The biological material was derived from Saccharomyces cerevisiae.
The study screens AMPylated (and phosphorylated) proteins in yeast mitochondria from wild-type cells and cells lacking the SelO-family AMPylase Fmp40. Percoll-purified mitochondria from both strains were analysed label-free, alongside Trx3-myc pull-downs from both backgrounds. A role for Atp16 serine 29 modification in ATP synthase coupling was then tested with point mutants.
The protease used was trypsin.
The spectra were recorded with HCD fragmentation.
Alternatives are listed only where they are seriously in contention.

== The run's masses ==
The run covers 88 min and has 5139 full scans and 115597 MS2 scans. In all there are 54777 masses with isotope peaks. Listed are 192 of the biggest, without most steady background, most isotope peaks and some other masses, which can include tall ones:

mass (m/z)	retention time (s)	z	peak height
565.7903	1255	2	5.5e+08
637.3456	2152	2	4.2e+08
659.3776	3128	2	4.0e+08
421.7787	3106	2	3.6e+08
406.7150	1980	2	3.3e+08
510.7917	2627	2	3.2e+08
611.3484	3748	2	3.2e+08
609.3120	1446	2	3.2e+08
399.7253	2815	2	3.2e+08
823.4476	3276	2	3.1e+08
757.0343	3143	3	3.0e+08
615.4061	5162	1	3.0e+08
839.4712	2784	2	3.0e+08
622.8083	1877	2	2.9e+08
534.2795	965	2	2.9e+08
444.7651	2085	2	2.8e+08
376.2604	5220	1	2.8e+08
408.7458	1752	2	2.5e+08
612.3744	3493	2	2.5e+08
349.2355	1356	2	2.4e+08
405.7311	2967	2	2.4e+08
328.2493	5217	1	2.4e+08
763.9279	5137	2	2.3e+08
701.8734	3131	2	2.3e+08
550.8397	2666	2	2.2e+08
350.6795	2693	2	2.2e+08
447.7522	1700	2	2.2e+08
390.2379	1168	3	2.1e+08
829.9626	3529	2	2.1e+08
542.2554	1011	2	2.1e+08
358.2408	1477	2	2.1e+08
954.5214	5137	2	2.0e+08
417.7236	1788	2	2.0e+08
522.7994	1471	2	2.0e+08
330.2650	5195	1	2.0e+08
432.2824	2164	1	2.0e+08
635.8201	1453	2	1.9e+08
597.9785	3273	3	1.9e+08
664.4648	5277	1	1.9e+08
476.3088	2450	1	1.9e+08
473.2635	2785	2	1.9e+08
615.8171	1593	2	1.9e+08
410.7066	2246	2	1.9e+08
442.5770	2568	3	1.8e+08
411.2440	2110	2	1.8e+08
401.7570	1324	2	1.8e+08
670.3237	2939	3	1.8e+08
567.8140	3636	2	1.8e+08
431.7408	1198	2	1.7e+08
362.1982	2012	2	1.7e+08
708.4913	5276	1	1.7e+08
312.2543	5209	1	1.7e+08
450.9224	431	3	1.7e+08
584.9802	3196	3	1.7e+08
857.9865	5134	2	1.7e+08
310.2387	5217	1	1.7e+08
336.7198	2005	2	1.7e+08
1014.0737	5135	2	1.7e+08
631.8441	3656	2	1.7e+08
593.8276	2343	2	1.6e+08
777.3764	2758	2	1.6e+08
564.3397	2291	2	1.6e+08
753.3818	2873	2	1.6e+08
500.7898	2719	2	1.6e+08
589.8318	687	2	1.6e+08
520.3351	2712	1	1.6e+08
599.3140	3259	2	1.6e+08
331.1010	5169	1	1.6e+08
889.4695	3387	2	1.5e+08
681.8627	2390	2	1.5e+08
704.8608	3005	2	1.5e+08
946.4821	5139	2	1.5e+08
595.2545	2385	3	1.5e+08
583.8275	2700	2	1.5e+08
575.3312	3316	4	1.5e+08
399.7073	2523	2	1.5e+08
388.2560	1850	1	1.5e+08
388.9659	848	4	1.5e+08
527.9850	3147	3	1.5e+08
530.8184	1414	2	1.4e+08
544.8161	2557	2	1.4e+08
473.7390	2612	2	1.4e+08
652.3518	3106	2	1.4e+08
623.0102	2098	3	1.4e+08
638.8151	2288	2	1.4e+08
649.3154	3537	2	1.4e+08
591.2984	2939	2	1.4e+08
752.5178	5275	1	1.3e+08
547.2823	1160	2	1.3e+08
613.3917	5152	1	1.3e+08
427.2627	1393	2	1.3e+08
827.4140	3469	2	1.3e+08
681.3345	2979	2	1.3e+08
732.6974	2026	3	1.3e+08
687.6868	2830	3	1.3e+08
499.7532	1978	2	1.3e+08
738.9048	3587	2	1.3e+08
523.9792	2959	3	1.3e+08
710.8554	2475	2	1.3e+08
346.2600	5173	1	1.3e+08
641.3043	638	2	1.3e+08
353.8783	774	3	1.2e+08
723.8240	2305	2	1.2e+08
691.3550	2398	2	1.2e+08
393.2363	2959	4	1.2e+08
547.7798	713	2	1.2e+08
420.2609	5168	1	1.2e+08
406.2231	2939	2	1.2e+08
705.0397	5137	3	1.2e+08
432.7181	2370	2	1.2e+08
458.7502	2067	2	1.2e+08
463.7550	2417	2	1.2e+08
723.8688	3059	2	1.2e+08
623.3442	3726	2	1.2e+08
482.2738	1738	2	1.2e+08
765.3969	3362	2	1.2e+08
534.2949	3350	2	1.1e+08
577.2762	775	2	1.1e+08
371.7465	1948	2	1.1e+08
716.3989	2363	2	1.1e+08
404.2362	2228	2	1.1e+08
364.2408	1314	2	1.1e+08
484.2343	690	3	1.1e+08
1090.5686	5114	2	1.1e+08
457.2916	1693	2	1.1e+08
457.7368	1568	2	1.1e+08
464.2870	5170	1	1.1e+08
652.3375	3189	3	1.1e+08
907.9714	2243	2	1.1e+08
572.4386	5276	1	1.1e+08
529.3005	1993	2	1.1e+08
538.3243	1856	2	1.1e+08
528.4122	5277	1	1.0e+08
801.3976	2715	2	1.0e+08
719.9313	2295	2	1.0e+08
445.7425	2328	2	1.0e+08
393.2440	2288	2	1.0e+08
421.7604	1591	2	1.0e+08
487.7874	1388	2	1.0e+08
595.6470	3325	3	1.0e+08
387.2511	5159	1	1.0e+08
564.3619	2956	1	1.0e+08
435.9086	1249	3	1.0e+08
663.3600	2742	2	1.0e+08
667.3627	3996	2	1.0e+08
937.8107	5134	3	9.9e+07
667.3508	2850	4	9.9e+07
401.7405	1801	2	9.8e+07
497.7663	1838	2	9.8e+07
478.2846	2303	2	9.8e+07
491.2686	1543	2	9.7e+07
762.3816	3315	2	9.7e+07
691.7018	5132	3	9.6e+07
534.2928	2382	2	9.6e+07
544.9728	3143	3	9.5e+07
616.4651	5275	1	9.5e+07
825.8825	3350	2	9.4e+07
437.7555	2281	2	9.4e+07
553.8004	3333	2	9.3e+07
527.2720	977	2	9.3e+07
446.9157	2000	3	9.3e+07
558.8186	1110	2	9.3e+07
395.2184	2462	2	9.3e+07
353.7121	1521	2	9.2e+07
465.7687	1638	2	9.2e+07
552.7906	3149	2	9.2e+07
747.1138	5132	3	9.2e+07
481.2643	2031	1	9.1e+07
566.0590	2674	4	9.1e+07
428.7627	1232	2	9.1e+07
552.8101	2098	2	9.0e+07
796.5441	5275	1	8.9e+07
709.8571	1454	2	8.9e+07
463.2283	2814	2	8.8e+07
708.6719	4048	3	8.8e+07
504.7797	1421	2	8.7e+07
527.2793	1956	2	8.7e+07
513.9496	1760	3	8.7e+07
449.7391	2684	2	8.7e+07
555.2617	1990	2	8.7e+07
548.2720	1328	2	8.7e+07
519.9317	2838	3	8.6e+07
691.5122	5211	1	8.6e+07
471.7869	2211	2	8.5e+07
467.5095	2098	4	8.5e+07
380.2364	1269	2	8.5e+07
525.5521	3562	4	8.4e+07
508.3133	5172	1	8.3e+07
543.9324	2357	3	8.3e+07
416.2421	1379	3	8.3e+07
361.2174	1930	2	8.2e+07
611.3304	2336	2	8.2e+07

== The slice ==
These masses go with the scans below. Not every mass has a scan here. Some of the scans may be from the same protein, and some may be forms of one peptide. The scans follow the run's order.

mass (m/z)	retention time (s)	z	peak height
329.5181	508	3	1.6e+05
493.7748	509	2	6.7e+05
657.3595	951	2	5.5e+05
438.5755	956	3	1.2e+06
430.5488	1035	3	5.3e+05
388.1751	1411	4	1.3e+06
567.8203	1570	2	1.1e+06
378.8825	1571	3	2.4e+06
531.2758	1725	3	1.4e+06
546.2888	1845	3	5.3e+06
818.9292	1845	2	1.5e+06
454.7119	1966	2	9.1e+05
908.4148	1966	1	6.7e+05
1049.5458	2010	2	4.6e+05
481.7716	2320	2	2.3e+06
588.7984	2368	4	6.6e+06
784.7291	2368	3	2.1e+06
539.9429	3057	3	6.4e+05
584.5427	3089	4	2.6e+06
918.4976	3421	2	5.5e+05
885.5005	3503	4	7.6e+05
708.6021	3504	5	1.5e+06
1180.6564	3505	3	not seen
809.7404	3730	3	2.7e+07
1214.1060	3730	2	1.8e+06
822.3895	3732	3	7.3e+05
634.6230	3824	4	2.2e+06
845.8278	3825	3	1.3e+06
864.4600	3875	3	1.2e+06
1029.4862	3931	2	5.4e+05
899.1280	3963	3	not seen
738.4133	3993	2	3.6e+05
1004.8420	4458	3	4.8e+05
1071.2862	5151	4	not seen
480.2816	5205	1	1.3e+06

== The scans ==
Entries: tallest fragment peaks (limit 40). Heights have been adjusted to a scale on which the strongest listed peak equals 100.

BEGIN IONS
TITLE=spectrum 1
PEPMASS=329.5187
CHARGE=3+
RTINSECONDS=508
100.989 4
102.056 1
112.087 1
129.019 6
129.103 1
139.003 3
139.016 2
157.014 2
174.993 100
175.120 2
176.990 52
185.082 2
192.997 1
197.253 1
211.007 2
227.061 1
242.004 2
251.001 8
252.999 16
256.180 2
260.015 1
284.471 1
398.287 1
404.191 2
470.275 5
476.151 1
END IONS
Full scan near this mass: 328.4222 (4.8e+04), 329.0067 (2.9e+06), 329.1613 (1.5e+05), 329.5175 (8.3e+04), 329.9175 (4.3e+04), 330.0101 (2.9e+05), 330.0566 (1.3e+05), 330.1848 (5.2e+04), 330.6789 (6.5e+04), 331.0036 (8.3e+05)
Interpreted peaks:
m/z 175.120: y1
m/z 404.191: y3
m/z 256.180: b2
m/z 470.275: b4
m/z 112.087: immonium R-NH3
Possible peptides:
- RVVDINDR | probable, 90%
Source protein: C-1-tetrahydrofolate synthase, mitochondrial (MIS1, P09440) (or a close relative)

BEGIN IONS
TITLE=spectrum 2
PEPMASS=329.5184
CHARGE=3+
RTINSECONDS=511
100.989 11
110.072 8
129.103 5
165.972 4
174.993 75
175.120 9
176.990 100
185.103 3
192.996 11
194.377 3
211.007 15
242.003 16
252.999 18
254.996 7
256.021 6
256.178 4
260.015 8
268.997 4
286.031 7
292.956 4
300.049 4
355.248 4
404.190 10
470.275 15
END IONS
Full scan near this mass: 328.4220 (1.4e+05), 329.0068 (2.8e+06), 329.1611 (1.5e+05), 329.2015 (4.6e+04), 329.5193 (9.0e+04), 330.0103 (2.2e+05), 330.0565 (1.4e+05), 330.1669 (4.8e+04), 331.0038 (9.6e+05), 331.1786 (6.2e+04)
The same precursor as scan 1 and at about the same time. The peaks in common include scan 1's b2, b4, y1 and y3.
Interpreted peaks:
m/z 175.120: y1
m/z 404.190: y3
m/z 256.178: b2
m/z 355.248: b3
m/z 470.275: b4
Possible peptides:
- RVVDINDR | probable, 90%
Source protein: C-1-tetrahydrofolate synthase, mitochondrial (MIS1, P09440) (or a close relative)

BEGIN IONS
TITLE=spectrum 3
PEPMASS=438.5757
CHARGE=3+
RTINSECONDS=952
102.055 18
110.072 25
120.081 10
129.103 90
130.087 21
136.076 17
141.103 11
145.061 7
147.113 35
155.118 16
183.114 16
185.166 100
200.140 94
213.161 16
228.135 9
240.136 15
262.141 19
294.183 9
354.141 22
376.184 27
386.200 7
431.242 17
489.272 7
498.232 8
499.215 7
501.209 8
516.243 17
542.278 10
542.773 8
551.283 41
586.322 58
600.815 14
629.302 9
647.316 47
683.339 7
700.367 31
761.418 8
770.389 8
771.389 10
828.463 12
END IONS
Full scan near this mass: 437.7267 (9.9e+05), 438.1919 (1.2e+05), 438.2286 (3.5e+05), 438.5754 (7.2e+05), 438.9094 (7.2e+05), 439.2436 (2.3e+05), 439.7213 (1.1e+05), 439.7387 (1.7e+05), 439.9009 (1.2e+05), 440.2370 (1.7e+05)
Interpreted peaks:
m/z 147.113: y1
m/z 262.141: y2
m/z 376.184: y3
m/z 489.272: y4
m/z 586.322: y5
m/z 700.367: y6
m/z 828.463: y7
m/z 551.283: y10²⁺
m/z 600.815: y11²⁺
m/z 213.161: b2
m/z 129.103: y1-H2O
m/z 130.087: y1-NH3
m/z 683.339: y6-NH3
m/z 542.278: y10-H2O²⁺
m/z 542.773: y10-NH3²⁺
m/z 185.166: a2
m/z 145.061: internal GS
m/z 200.140: internal LN-CO
m/z 228.135: internal LN
m/z 102.055: immonium E
Possible peptides:
- LVGSEKNPLNDK | secure, 99%
Source protein: C-1-tetrahydrofolate synthase, mitochondrial (MIS1, P09440)

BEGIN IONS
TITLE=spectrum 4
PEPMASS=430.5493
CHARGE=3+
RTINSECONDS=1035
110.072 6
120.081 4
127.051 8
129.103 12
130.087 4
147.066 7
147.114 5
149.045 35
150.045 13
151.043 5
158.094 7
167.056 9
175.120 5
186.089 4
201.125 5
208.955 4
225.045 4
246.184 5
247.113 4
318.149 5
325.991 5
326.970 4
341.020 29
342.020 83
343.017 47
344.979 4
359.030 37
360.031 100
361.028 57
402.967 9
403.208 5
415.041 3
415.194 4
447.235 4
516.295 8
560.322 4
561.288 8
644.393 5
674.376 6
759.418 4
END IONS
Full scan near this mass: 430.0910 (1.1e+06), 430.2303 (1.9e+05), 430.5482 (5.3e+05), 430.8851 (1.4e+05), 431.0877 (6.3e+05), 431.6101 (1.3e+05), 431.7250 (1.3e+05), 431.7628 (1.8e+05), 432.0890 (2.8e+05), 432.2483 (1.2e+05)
Interpreted peaks:
m/z 175.120: y1
m/z 403.208: y3
m/z 516.295: y4
m/z 644.393: y5
m/z 759.418: y6
m/z 158.094: y1-NH3
Possible peptides:
- GDLNMDKINNR | probable, 90%
Source protein: Mitochondrial import inner membrane translocase subunit TIM16 (PAM16, P42949)

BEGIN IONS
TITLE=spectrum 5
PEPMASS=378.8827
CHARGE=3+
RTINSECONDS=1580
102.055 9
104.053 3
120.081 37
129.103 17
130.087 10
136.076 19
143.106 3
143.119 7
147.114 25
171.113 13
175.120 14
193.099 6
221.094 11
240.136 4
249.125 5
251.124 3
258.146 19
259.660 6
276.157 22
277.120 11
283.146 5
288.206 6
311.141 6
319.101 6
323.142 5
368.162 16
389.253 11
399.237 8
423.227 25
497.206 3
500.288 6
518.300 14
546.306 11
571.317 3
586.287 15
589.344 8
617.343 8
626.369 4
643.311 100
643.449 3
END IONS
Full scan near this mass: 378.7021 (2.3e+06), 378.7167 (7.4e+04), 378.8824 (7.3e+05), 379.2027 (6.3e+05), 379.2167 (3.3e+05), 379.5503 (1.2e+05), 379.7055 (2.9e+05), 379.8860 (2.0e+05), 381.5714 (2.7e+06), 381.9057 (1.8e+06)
Interpreted peaks:
m/z 175.120: y1
m/z 288.206: y2
m/z 389.253: y3
m/z 518.300: y4
m/z 399.237: b3
m/z 546.306: b4
m/z 617.343: b5
m/z 500.288: y4-H2O
m/z 571.317: y5-H2O
m/z 102.055: immonium E
m/z 120.081: immonium F
Possible peptides:
- LREFAETLR | secure, 99%
Source protein: Cysteine proteinase 1, mitochondrial (LAP3, Q01532)

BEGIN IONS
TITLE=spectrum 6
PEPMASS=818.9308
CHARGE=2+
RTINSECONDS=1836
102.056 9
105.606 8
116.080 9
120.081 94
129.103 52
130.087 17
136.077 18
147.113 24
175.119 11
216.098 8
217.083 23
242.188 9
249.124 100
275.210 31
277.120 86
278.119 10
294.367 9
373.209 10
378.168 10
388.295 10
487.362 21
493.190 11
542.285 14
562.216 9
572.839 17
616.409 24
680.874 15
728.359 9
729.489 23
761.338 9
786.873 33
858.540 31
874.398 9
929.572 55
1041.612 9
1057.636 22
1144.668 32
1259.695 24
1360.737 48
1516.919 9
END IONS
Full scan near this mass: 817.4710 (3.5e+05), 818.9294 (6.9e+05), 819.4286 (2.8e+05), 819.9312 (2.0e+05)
Interpreted peaks:
m/z 147.113: y1
m/z 275.210: y2
m/z 388.295: y3
m/z 487.362: y4
m/z 616.409: y5
m/z 729.489: y6
m/z 858.540: y7
m/z 929.572: y8
m/z 1057.636: y9
m/z 1144.668: y10
m/z 572.839: y10²⁺
m/z 1259.695: y11
m/z 1360.737: y12
m/z 680.874: y12²⁺
m/z 277.120: b2
m/z 378.168: b3
m/z 493.190: b4
m/z 129.103: y1-H2O
m/z 130.087: y1-NH3
m/z 562.216: b5-H2O
m/z 249.124: a2
m/z 216.098: internal SQ
m/z 217.083: internal TD
m/z 242.188: internal IK
m/z 102.056: immonium E
m/z 120.081: immonium F
Possible peptides:
- FETDSQAEIEVIKK | secure, 99%
Source protein: C-1-tetrahydrofolate synthase, mitochondrial (MIS1, P09440)

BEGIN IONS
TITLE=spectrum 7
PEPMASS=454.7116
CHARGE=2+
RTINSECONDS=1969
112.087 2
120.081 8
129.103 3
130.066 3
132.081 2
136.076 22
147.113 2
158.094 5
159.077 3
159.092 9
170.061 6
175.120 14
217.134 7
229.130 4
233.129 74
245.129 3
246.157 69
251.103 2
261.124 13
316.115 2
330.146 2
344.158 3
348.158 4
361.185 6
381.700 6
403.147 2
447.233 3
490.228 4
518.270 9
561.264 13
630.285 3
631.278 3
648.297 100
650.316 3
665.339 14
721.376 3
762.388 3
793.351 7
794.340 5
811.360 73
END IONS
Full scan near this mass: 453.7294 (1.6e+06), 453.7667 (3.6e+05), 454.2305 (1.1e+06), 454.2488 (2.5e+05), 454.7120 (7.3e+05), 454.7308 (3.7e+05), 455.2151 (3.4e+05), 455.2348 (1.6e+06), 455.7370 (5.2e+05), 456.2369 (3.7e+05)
Interpreted peaks:
m/z 175.120: y1
m/z 246.157: y2
m/z 361.185: y3
m/z 490.228: y4
m/z 561.264: y5
m/z 648.297: y6
m/z 811.360: y7
m/z 261.124: b2
m/z 348.158: b3
m/z 158.094: y1-NH3
m/z 229.130: y2-NH3
m/z 344.158: y3-NH3
m/z 630.285: y6-H2O
m/z 793.351: y7-H2O
m/z 794.340: y7-NH3
m/z 330.146: b3-H2O
m/z 233.129: a2
m/z 159.077: internal SA
m/z 251.103: internal YS
m/z 316.115: internal AED
m/z 403.147: internal SAED
m/z 112.087: immonium R-NH3
m/z 136.076: immonium Y
Possible peptides:
- PYSAEDAR | secure, 99%
Source protein: Pyruvate dehydrogenase E1 component subunit beta, mitochondrial (PDB1, P32473)

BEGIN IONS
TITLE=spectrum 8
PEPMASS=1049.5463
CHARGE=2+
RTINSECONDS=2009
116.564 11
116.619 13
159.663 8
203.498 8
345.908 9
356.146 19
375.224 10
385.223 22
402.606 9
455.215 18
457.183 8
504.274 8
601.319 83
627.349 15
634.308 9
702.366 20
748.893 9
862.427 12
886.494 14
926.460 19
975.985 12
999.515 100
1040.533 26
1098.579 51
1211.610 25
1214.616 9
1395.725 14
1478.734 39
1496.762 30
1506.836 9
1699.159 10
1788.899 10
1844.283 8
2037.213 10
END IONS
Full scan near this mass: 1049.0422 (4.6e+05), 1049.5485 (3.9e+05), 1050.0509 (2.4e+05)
Interpreted peaks:
m/z 375.224: y3
m/z 504.274: y4
m/z 601.319: y5
m/z 702.366: y6
m/z 886.494: y8
m/z 1098.579: y10
m/z 385.223: b3
m/z 627.349: b5
m/z 999.515: b8
m/z 1211.610: b10
m/z 1395.725: b12
m/z 1496.762: b13
m/z 748.893: b13²⁺
m/z 926.460: b16²⁺
m/z 975.985: b17²⁺
m/z 1478.734: b13-H2O
m/z 1040.533: precursor-NH3²⁺
m/z 356.146: internal PEE
m/z 455.215: internal PEEV
Possible peptides:
- RLDIEKEDPDALTPEEVK at M+1 | secure, 99%
Source protein: C-1-tetrahydrofolate synthase, mitochondrial (MIS1, P09440)

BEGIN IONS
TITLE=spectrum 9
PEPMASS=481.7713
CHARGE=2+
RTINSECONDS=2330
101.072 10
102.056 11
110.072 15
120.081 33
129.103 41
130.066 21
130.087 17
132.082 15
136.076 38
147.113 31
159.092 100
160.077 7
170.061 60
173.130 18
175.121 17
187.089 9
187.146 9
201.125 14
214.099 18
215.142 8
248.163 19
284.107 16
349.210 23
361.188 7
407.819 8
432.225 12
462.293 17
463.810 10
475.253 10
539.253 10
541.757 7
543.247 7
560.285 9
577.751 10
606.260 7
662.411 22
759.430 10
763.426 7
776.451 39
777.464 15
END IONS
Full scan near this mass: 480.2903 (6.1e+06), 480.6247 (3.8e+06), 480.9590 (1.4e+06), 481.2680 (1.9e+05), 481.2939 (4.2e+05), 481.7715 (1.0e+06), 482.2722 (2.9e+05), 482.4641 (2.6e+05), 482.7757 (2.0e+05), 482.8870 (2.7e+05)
Interpreted peaks:
m/z 147.113: y1
m/z 248.163: y2
m/z 349.210: y3
m/z 462.293: y4
m/z 662.411: y6
m/z 776.451: y7
m/z 129.103: y1-H2O
m/z 130.087: y1-NH3
m/z 759.430: y7-NH3
m/z 284.107: b2-NH3
m/z 159.092: immonium W
Possible peptides:
- WNSLLTTK | secure, 99%
Source protein: Cysteine proteinase 1, mitochondrial (LAP3, Q01532)

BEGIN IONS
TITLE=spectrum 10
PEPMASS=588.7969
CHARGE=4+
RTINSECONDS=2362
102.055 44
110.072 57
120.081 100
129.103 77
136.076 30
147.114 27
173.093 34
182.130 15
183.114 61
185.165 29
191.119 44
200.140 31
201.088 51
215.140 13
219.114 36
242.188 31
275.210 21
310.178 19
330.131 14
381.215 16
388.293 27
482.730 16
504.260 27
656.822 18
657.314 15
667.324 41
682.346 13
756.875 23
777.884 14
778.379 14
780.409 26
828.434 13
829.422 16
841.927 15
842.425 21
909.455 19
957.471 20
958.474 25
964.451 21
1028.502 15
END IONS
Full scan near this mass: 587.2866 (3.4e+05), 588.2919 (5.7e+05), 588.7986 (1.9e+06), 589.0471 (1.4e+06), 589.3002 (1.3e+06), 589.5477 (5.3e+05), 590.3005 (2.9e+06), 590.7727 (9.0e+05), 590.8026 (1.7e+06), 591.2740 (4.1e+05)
Interpreted peaks:
m/z 147.114: y1
m/z 310.178: y2
m/z 504.260: y4
m/z 667.324: y5
m/z 780.409: y6
m/z 909.455: y7
m/z 756.875: y12²⁺
m/z 841.927: y14²⁺
m/z 129.103: y1-H2O
m/z 656.822: b12-H2O²⁺
m/z 657.314: b12-NH3²⁺
m/z 777.884: b14-H2O²⁺
m/z 778.379: b14-NH3²⁺
m/z 200.140: a2
m/z 330.131: internal AEE
m/z 102.055: immonium E
m/z 110.072: immonium H
m/z 136.076: immonium Y
m/z 842.425: y14²⁺ isotope
Possible peptides:
- QVAEELGIHSHELELYGHYK | probable, 90%
Source protein: C-1-tetrahydrofolate synthase, mitochondrial (MIS1, P09440)

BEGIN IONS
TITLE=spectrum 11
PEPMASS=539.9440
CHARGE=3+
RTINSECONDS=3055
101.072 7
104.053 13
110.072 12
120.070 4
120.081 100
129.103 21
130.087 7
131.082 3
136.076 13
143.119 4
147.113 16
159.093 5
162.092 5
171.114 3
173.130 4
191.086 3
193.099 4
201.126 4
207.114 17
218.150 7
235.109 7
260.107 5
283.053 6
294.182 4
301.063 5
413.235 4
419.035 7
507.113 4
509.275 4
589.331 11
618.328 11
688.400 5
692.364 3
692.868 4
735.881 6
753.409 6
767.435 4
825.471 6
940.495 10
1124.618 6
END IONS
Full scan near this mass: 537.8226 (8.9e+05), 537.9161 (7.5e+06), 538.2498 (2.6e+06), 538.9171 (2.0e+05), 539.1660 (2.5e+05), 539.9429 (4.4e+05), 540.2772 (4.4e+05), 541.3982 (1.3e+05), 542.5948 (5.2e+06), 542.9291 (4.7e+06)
Interpreted peaks:
m/z 147.113: y1
m/z 218.150: y2
m/z 589.331: y6
m/z 688.400: y7
m/z 825.471: y8
m/z 413.235: y8²⁺
m/z 940.495: y9
m/z 1124.618: y11
m/z 692.364: y13²⁺
m/z 735.881: y14²⁺
m/z 235.109: b2
m/z 129.103: y1-H2O
m/z 130.087: y1-NH3
m/z 201.126: y2-NH3
m/z 618.328: y12-NH3²⁺
m/z 207.114: a2
m/z 260.107: internal MQ
m/z 101.072: immonium Q
m/z 104.053: immonium M
m/z 110.072: immonium H
m/z 120.081: immonium F
m/z 692.868: y13²⁺ isotope
Possible peptides:
- FSMQAIDHVVNSAAK | secure, 99%
Source protein: Pyruvate dehydrogenase E1 component subunit beta, mitochondrial (PDB1, P32473)

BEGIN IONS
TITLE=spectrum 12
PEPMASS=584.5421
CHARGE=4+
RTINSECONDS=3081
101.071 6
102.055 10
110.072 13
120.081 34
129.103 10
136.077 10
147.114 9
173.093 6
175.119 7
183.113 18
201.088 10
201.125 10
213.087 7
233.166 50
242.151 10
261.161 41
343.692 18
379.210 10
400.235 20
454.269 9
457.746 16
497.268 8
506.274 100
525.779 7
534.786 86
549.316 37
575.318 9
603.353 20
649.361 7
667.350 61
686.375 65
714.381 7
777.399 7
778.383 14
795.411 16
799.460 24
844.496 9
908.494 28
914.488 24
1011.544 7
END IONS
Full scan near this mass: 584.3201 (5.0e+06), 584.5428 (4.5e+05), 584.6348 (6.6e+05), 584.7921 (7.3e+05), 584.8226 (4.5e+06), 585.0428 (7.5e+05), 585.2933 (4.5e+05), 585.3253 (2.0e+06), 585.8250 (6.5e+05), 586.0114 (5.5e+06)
Interpreted peaks:
m/z 147.114: y1
m/z 778.383: b14²⁺
m/z 129.103: y1-H2O
m/z 183.113: a2
m/z 101.071: immonium Q
m/z 102.055: immonium E
m/z 110.072: immonium H
m/z 136.077: immonium Y
Possible peptides:
- [-17.0265]-QVAEELGIHSHELELYGHYK | uncertain, 60%
Source protein: C-1-tetrahydrofolate synthase, mitochondrial (MIS1, P09440), if the peptide is right

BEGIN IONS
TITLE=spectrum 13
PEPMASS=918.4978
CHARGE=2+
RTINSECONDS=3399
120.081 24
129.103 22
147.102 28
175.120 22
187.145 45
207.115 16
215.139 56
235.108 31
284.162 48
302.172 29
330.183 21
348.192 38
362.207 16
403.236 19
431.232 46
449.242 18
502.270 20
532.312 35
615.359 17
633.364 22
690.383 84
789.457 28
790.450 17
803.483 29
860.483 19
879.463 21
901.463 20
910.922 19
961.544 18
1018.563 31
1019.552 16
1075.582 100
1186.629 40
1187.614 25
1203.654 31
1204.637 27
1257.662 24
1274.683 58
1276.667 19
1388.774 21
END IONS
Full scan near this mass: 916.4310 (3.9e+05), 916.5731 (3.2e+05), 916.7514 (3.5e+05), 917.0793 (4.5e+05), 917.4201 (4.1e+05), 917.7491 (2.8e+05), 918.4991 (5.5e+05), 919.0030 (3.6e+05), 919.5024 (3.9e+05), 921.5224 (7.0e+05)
Interpreted peaks:
m/z 362.207: y3
m/z 532.312: y5
m/z 690.383: y7
m/z 789.457: y8
m/z 860.483: y9
m/z 961.544: y10
m/z 1018.563: y11
m/z 1075.582: y12
m/z 1274.683: y14
m/z 215.139: b2
m/z 302.172: b3
m/z 449.242: b4
m/z 633.364: b6
m/z 1203.654: b13
m/z 129.103: y1-H2O
m/z 1257.662: y14-NH3
m/z 284.162: b3-H2O
m/z 431.232: b4-H2O
m/z 615.359: b6-H2O
m/z 1186.629: b13-NH3
m/z 187.145: a2
m/z 207.115: internal SF-CO
m/z 235.108: internal SF
m/z 330.183: internal LSF-H2O
m/z 348.192: internal LSF
m/z 120.081: immonium F
Possible peptides:
- TLSFLAQGGTAVGTGLNTK | probable, 90%
Source protein: Fumarate hydratase, mitochondrial (FUM1, P08417)

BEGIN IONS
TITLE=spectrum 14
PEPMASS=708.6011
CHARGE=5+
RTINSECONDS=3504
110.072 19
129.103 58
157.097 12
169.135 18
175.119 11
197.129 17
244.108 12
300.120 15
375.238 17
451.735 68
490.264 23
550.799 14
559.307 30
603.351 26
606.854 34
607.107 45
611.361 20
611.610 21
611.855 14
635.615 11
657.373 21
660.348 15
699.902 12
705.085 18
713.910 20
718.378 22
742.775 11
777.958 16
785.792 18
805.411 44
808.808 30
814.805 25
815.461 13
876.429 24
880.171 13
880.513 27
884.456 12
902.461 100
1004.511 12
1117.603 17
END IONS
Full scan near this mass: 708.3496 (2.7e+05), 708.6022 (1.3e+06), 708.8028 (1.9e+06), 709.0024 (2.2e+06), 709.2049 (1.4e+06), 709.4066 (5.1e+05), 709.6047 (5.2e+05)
Interpreted peaks:
m/z 175.119: y1
m/z 375.238: y3
m/z 490.264: y4
m/z 603.351: y5
m/z 718.378: y6
m/z 805.411: y7
m/z 902.461: y8
m/z 451.735: y8²⁺
m/z 660.348: b5
m/z 876.429: b7
m/z 1004.511: b8
m/z 1117.603: b9
m/z 559.307: b9²⁺
m/z 657.373: b11²⁺
m/z 713.910: b12²⁺
m/z 777.958: b13²⁺
m/z 884.456: y8-H2O
m/z 550.799: b9-NH3²⁺
m/z 169.135: internal PV-CO
m/z 197.129: internal PV
m/z 300.120: internal PSD
m/z 110.072: immonium H
Possible peptides:
- RQFVESEKLPVIKPLPLHLESPVPSDIDISR | probable, 90%
Source protein: C-1-tetrahydrofolate synthase, mitochondrial (MIS1, P09440)

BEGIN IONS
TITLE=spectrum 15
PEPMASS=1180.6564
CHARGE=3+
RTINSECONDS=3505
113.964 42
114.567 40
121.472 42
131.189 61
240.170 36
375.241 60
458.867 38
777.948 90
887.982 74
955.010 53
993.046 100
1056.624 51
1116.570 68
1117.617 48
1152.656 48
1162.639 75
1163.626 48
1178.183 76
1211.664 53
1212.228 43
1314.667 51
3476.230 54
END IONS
Interpreted peaks:
m/z 375.241: y3
m/z 1314.667: y12
m/z 887.982: y16²⁺
m/z 993.046: y18²⁺
m/z 1117.617: b9
m/z 777.948: b13²⁺
m/z 1056.624: b18²⁺
m/z 1212.228: b21-H2O²⁺
Possible peptides:
- RQFVESEKLPVIKPLPLHLESPVPSDIDISR at M+1 | uncertain, 60%
Source protein: C-1-tetrahydrofolate synthase, mitochondrial (MIS1, P09440), if the peptide is right

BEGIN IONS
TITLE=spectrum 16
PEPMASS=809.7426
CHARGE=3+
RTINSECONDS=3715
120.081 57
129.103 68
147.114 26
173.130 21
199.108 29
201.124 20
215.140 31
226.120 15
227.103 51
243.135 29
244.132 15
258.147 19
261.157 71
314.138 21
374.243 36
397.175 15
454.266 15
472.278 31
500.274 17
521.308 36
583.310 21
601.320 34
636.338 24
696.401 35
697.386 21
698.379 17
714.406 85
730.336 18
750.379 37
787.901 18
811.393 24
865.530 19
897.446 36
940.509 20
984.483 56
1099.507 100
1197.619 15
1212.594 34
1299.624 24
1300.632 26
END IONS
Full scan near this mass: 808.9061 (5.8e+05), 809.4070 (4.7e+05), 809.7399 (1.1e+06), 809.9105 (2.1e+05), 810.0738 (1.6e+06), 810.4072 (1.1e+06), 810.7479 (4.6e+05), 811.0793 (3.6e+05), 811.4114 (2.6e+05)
Interpreted peaks:
m/z 147.114: y1
m/z 261.157: y2
m/z 374.243: y3
m/z 521.308: y4
m/z 636.338: y5
m/z 750.379: y6
m/z 897.446: y7
m/z 984.483: y8
m/z 1099.507: y9
m/z 1212.594: y10
m/z 1299.624: y11
m/z 243.135: b2
m/z 500.274: b4
m/z 601.320: b5
m/z 714.406: b6
m/z 940.509: b8
m/z 129.103: y1-H2O
m/z 244.132: y2-NH3
m/z 583.310: b5-H2O
m/z 696.401: b6-H2O
m/z 697.386: b6-NH3
m/z 1197.619: b11-H2O
m/z 215.140: a2
m/z 472.278: a4
m/z 173.130: internal SL-CO
m/z 199.108: internal PE-CO
m/z 201.124: internal SL
m/z 227.103: internal PE
m/z 258.147: internal EK
m/z 314.138: internal PES
m/z 120.081: immonium F
m/z 1300.632: y11 isotope
Possible peptides:
- IEKETLPESTSLDSFNDFLNK | secure, 99%
Source protein: Mitochondrial acidic protein MAM33 (MAM33, P40513)

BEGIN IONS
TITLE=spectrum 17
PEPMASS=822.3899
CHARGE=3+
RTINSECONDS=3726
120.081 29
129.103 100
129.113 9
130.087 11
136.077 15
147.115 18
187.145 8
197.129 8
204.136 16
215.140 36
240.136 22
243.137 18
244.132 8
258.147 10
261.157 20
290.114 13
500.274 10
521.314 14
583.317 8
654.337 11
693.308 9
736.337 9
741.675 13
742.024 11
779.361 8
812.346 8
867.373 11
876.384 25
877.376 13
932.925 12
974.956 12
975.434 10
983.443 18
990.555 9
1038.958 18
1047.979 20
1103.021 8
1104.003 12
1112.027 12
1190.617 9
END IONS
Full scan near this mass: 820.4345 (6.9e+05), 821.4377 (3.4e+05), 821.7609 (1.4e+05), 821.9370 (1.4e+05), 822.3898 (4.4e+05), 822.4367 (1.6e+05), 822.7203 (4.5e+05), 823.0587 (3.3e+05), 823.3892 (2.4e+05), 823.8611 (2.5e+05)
Interpreted peaks:
m/z 147.115: y1
m/z 261.157: y2
m/z 521.314: y4
m/z 876.384: y15²⁺
m/z 932.925: y16²⁺
m/z 983.443: y17²⁺
m/z 1047.979: y18²⁺
m/z 1112.027: y19²⁺
m/z 243.137: b2
m/z 500.274: b4
m/z 129.103: y1-H2O
m/z 130.087: y1-NH3
m/z 244.132: y2-NH3
m/z 867.373: y15-H2O²⁺
m/z 974.956: y17-NH3²⁺
m/z 1038.958: y18-H2O²⁺
m/z 1103.021: y19-H2O²⁺
m/z 583.317: b5-H2O
m/z 215.140: a2
m/z 240.136: internal EK-H2O
m/z 258.147: internal EK
m/z 120.081: immonium F
Possible peptides:
- IEKETLPESTSLDSFNDFLNK plus a calcium ion in place of two protons (+37.947 Da), site not determined | uncertain, 40%
Source protein: Mitochondrial acidic protein MAM33 (MAM33, P40513), if the peptide is right

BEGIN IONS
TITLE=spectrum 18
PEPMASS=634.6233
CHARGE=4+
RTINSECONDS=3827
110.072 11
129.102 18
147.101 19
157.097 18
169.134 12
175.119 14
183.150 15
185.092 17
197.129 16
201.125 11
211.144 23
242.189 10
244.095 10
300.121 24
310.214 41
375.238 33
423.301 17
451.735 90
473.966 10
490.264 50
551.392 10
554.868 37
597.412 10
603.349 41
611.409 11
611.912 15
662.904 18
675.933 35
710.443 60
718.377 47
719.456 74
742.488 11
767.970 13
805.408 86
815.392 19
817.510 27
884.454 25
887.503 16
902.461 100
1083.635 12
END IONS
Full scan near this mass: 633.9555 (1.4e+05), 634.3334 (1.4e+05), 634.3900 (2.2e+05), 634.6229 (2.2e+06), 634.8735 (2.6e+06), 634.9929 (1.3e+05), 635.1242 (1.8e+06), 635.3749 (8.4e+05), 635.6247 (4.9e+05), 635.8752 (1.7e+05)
Relative to scan 14, the neutral mass is about 1003.51 Da lighter. Shared peaks include scan 14's y1, y3, y4, y5, y6, y7, y8 and y8²⁺.
Interpreted peaks:
m/z 175.119: y1
m/z 375.238: y3
m/z 490.264: y4
m/z 603.349: y5
m/z 718.377: y6
m/z 805.408: y7
m/z 902.461: y8
m/z 451.735: y8²⁺
m/z 211.144: b2
m/z 310.214: b3
m/z 423.301: b4
m/z 551.392: b5
m/z 554.868: b10²⁺
m/z 611.409: b11²⁺
m/z 675.933: b12²⁺
m/z 719.456: b13²⁺
m/z 767.970: b14²⁺
m/z 817.510: b15²⁺
m/z 884.454: y8-H2O
m/z 710.443: b13-H2O²⁺
m/z 183.150: a2
m/z 157.097: internal SP-CO
m/z 169.134: internal PV-CO
m/z 185.092: internal SP
m/z 197.129: internal PV
m/z 201.125: internal IS
m/z 242.189: internal IK
m/z 300.121: internal PSD
m/z 110.072: immonium H
m/z 611.912: b11²⁺ isotope
Possible peptides:
- LPVIKPLPLHLESPVPSDIDISR | secure, 98%
Source protein: C-1-tetrahydrofolate synthase, mitochondrial (MIS1, P09440)

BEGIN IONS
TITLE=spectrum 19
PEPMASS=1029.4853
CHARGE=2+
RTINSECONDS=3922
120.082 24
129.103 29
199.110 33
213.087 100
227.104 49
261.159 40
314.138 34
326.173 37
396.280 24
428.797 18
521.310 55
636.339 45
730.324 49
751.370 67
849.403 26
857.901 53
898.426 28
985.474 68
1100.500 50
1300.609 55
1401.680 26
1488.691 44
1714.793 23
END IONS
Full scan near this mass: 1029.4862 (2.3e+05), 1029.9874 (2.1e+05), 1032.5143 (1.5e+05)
Compared with scan 16, the neutral mass is about 369.25 Da lighter. Shared peaks include that scan's y2, y4 and y5.
Interpreted peaks:
m/z 261.159: y2
m/z 521.310: y4
m/z 636.339: y5
m/z 751.370: y6
m/z 898.426: y7
m/z 985.474: y8
m/z 1100.500: y9
m/z 1300.609: y11
m/z 1401.680: y12
m/z 1488.691: y13
m/z 1714.793: y15
m/z 857.901: y15²⁺
m/z 129.103: y1-H2O
m/z 849.403: y15-NH3²⁺
m/z 213.087: b2-H2O
m/z 326.173: b3-H2O
m/z 199.110: internal PE-CO
m/z 227.104: internal PE
m/z 314.138: internal PES
m/z 120.082: immonium F
Possible peptides:
- ETLPESTSLDSFN[+0.9840]DFLNK | secure, 99%
Source protein: Mitochondrial acidic protein MAM33 (MAM33, P40513)

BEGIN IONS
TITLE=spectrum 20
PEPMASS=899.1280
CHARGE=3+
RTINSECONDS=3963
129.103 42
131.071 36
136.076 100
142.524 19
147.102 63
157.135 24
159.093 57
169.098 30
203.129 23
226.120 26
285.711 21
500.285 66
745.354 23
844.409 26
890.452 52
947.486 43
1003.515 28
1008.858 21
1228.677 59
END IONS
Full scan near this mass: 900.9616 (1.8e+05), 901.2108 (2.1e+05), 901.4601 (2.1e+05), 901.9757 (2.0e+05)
Interpreted peaks:
m/z 500.285: y4
m/z 947.486: y8
m/z 1228.677: y11
m/z 1003.515: b9
m/z 129.103: y1-H2O
m/z 169.098: internal PA
m/z 226.120: internal PQ
m/z 136.076: immonium Y
m/z 159.093: immonium W
Possible peptides:
- KTGVM[+15.9949]DIELWNYPAIGYNLPQQK at M+1 | uncertain, 50%
- KTGVM[+15.9949]DIELWN[+0.9840]YPAIGYNLPQQK | outside chance, 5%
Either deamidation, or the instrument picked a heavier isotope.
Source protein: Cysteine proteinase 1, mitochondrial (LAP3, Q01532), if the peptide is right

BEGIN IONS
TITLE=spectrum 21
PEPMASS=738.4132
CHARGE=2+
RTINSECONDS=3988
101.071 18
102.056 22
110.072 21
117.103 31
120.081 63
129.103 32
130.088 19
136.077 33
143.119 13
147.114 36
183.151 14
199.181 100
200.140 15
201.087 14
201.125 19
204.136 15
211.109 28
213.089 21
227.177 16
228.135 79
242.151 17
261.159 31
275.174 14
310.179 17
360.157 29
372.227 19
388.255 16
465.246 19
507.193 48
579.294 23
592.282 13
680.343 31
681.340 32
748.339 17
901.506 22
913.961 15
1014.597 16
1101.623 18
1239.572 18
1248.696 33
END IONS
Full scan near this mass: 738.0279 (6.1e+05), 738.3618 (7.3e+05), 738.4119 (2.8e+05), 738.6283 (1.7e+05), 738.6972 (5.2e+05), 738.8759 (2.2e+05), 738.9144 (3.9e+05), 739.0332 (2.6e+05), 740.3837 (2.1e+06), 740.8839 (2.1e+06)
Interpreted peaks:
m/z 147.114: y1
m/z 275.174: y2
m/z 388.255: y3
m/z 901.506: y8
m/z 1014.597: y9
m/z 1101.623: y10
m/z 1248.696: y11
m/z 228.135: b2
m/z 129.103: y1-H2O
m/z 130.088: y1-NH3
m/z 211.109: b2-NH3
m/z 200.140: a2
m/z 101.071: immonium Q
m/z 102.056: immonium E
m/z 120.081: immonium F
Possible peptides:
- VQFSLEAAEILQK | secure, 99%
Source protein: Pyruvate dehydrogenase E1 component subunit beta, mitochondrial (PDB1, P32473)

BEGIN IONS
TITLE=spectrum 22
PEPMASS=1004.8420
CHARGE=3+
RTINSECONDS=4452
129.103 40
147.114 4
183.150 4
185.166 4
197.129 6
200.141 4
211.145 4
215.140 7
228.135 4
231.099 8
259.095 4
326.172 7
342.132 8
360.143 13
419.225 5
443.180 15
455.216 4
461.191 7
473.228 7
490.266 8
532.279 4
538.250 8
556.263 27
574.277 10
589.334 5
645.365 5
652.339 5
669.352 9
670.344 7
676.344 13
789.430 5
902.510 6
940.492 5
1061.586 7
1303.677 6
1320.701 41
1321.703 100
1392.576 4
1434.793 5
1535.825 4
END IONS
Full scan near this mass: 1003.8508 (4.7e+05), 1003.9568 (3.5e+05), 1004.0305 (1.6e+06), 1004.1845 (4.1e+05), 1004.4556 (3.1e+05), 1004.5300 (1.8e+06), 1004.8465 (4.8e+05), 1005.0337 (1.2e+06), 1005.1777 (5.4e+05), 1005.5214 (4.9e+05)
Against scan 11, this peptide measures about 1394.69 Da heavier. Shared peaks include scan 11's y1, y6 and y9.
Interpreted peaks:
m/z 147.114: y1
m/z 490.266: y5
m/z 589.334: y6
m/z 940.492: y9
m/z 129.103: y1-H2O
m/z 200.141: y2-H2O
m/z 473.228: y5-NH3
Possible peptides:
- GLKPIVEFM[+15.9949]SFNFSM[+15.9949]QAIDHVVNSAAK | uncertain, 60%
Source protein: Pyruvate dehydrogenase E1 component subunit beta, mitochondrial (PDB1, P32473), if the peptide is right

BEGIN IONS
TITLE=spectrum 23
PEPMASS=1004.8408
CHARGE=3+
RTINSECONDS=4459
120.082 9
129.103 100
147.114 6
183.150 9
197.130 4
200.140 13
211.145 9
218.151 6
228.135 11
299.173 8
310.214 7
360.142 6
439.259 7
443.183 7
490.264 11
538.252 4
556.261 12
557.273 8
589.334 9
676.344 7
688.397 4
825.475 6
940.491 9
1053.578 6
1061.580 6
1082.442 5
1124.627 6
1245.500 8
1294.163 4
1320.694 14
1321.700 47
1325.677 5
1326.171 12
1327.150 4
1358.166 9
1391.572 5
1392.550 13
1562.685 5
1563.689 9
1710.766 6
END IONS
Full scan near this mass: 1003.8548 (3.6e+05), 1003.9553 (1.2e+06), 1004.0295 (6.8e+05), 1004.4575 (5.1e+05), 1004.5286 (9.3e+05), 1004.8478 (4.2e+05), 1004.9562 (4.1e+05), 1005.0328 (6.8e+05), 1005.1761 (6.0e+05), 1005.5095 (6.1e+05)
Against scan 11, the neutral mass is about 1394.69 Da heavier. The peaks in common include that scan's y1, y2, y6, y7 and y9.
Interpreted peaks:
m/z 147.114: y1
m/z 218.151: y2
m/z 490.264: y5
m/z 589.334: y6
m/z 688.397: y7
m/z 940.491: y9
m/z 1053.578: y10
m/z 129.103: y1-H2O
m/z 200.140: y2-H2O
m/z 120.082: immonium F
Possible peptides:
- GLKPIVEFM[+15.9949]SFNFSM[+15.9949]QAIDHVVNSAAK | probable, 90%
Source protein: Pyruvate dehydrogenase E1 component subunit beta, mitochondrial (PDB1, P32473)

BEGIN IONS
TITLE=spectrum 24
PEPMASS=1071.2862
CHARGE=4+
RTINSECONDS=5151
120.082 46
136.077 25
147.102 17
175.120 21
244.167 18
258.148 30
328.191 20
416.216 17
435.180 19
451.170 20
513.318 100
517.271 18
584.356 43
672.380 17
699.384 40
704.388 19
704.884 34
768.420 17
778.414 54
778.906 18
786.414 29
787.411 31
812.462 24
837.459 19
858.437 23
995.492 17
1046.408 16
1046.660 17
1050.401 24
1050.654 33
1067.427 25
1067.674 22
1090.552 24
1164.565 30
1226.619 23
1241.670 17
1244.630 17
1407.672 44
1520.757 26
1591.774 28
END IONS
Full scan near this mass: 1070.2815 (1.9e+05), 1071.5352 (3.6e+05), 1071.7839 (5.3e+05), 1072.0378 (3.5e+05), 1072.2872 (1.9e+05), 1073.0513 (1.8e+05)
Interpreted peaks:
m/z 175.120: y1
m/z 513.318: y4
m/z 584.356: y5
m/z 699.384: y6
m/z 812.462: y7
m/z 1090.552: y9
m/z 1226.619: b11-NH3
m/z 120.082: immonium F
m/z 136.077: immonium Y
Possible peptides:
- TNHLITVESTFPSFGVGAEIVAQVMESEAFDYLDAPIQR | uncertain, 60%
Source protein: Pyruvate dehydrogenase E1 component subunit beta, mitochondrial (PDB1, P32473), if the peptide is right

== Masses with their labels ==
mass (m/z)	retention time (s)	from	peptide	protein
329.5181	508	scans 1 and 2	RVVDINDR	MIS1 (or a close relative)
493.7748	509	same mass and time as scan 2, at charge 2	RVVDINDR	MIS1 (or a close relative)
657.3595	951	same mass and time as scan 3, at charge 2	LVGSEKNPLNDK	MIS1
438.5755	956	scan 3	LVGSEKNPLNDK	MIS1
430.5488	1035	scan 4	GDLNMDKINNR	PAM16
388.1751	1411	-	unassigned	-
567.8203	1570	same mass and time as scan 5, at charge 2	LREFAETLR	LAP3
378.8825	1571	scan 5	LREFAETLR	LAP3
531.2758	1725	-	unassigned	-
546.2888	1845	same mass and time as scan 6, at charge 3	FETDSQAEIEVIKK	MIS1
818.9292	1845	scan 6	FETDSQAEIEVIKK	MIS1
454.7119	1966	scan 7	PYSAEDAR	PDB1
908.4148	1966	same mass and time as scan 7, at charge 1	PYSAEDAR	PDB1
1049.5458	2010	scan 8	RLDIEKEDPDALTPEEVK at M+1	MIS1
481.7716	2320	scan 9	WNSLLTTK	LAP3
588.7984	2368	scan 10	QVAEELGIHSHELELYGHYK	MIS1
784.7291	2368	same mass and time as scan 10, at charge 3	QVAEELGIHSHELELYGHYK	MIS1
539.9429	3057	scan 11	FSMQAIDHVVNSAAK	PDB1
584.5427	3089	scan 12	[-17.0265]-QVAEELGIHSHELELYGHYK (uncertain)	MIS1, if the peptide is right
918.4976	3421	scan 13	TLSFLAQGGTAVGTGLNTK	FUM1
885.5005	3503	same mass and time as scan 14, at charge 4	RQFVESEKLPVIKPLPLHLESPVPSDIDISR	MIS1
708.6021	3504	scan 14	RQFVESEKLPVIKPLPLHLESPVPSDIDISR	MIS1
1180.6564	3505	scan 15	RQFVESEKLPVIKPLPLHLESPVPSDIDISR at M+1 (uncertain)	MIS1, if the peptide is right
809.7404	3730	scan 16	IEKETLPESTSLDSFNDFLNK	MAM33
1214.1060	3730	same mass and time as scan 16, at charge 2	IEKETLPESTSLDSFNDFLNK	MAM33
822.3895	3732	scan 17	IEKETLPESTSLDSFNDFLNK + a calcium ion in place of two protons (+37.947 Da) (site open) (only a guess)	MAM33, if the peptide is right
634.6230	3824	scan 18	LPVIKPLPLHLESPVPSDIDISR	MIS1
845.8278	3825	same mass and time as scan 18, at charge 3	LPVIKPLPLHLESPVPSDIDISR	MIS1
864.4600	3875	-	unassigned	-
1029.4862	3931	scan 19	ETLPESTSLDSFN[+0.9840]DFLNK	MAM33
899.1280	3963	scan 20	KTGVM[+15.9949]DIELWNYPAIGYNLPQQK at M+1 (uncertain)	LAP3, if the peptide is right
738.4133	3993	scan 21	VQFSLEAAEILQK	PDB1
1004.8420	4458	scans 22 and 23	GLKPIVEFM[+15.9949]SFNFSM[+15.9949]QAIDHVVNSAAK	PDB1
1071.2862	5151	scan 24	TNHLITVESTFPSFGVGAEIVAQVMESEAFDYLDAPIQR (uncertain)	PDB1, if the peptide is right
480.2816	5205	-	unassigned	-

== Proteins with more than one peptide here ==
- Scans 1, 2, 3, 6, 8, 10, 14 and 18: 7 peptides of C-1-tetrahydrofolate synthase, mitochondrial (MIS1, P09440). These scans cover residues 322-352, 361-380, 528-545, 561-568, 687-698 and 800-813 of its 975 residues. 1 of the peptides could also come from a close relative. Scans 12 and 15 may belong here too.
- Scans 5 and 9: 2 peptides of Cysteine proteinase 1, mitochondrial (LAP3, Q01532). These scans cover residues 205-221 of its 483 residues. Scan 20 may belong here too.
- Scans 7, 11, 21 and 23: 4 peptides of Pyruvate dehydrogenase E1 component subunit beta, mitochondrial (PDB1, P32473). These scans cover residues 109-135, 183-190 and 251-263 of its 366 residues. Scans 22 and 24 may belong here too.
- Scans 16 and 19: 2 peptides of Mitochondrial acidic protein MAM33 (MAM33, P40513). These scans cover residues 63-83 of its 266 residues. Scan 17 may belong here too.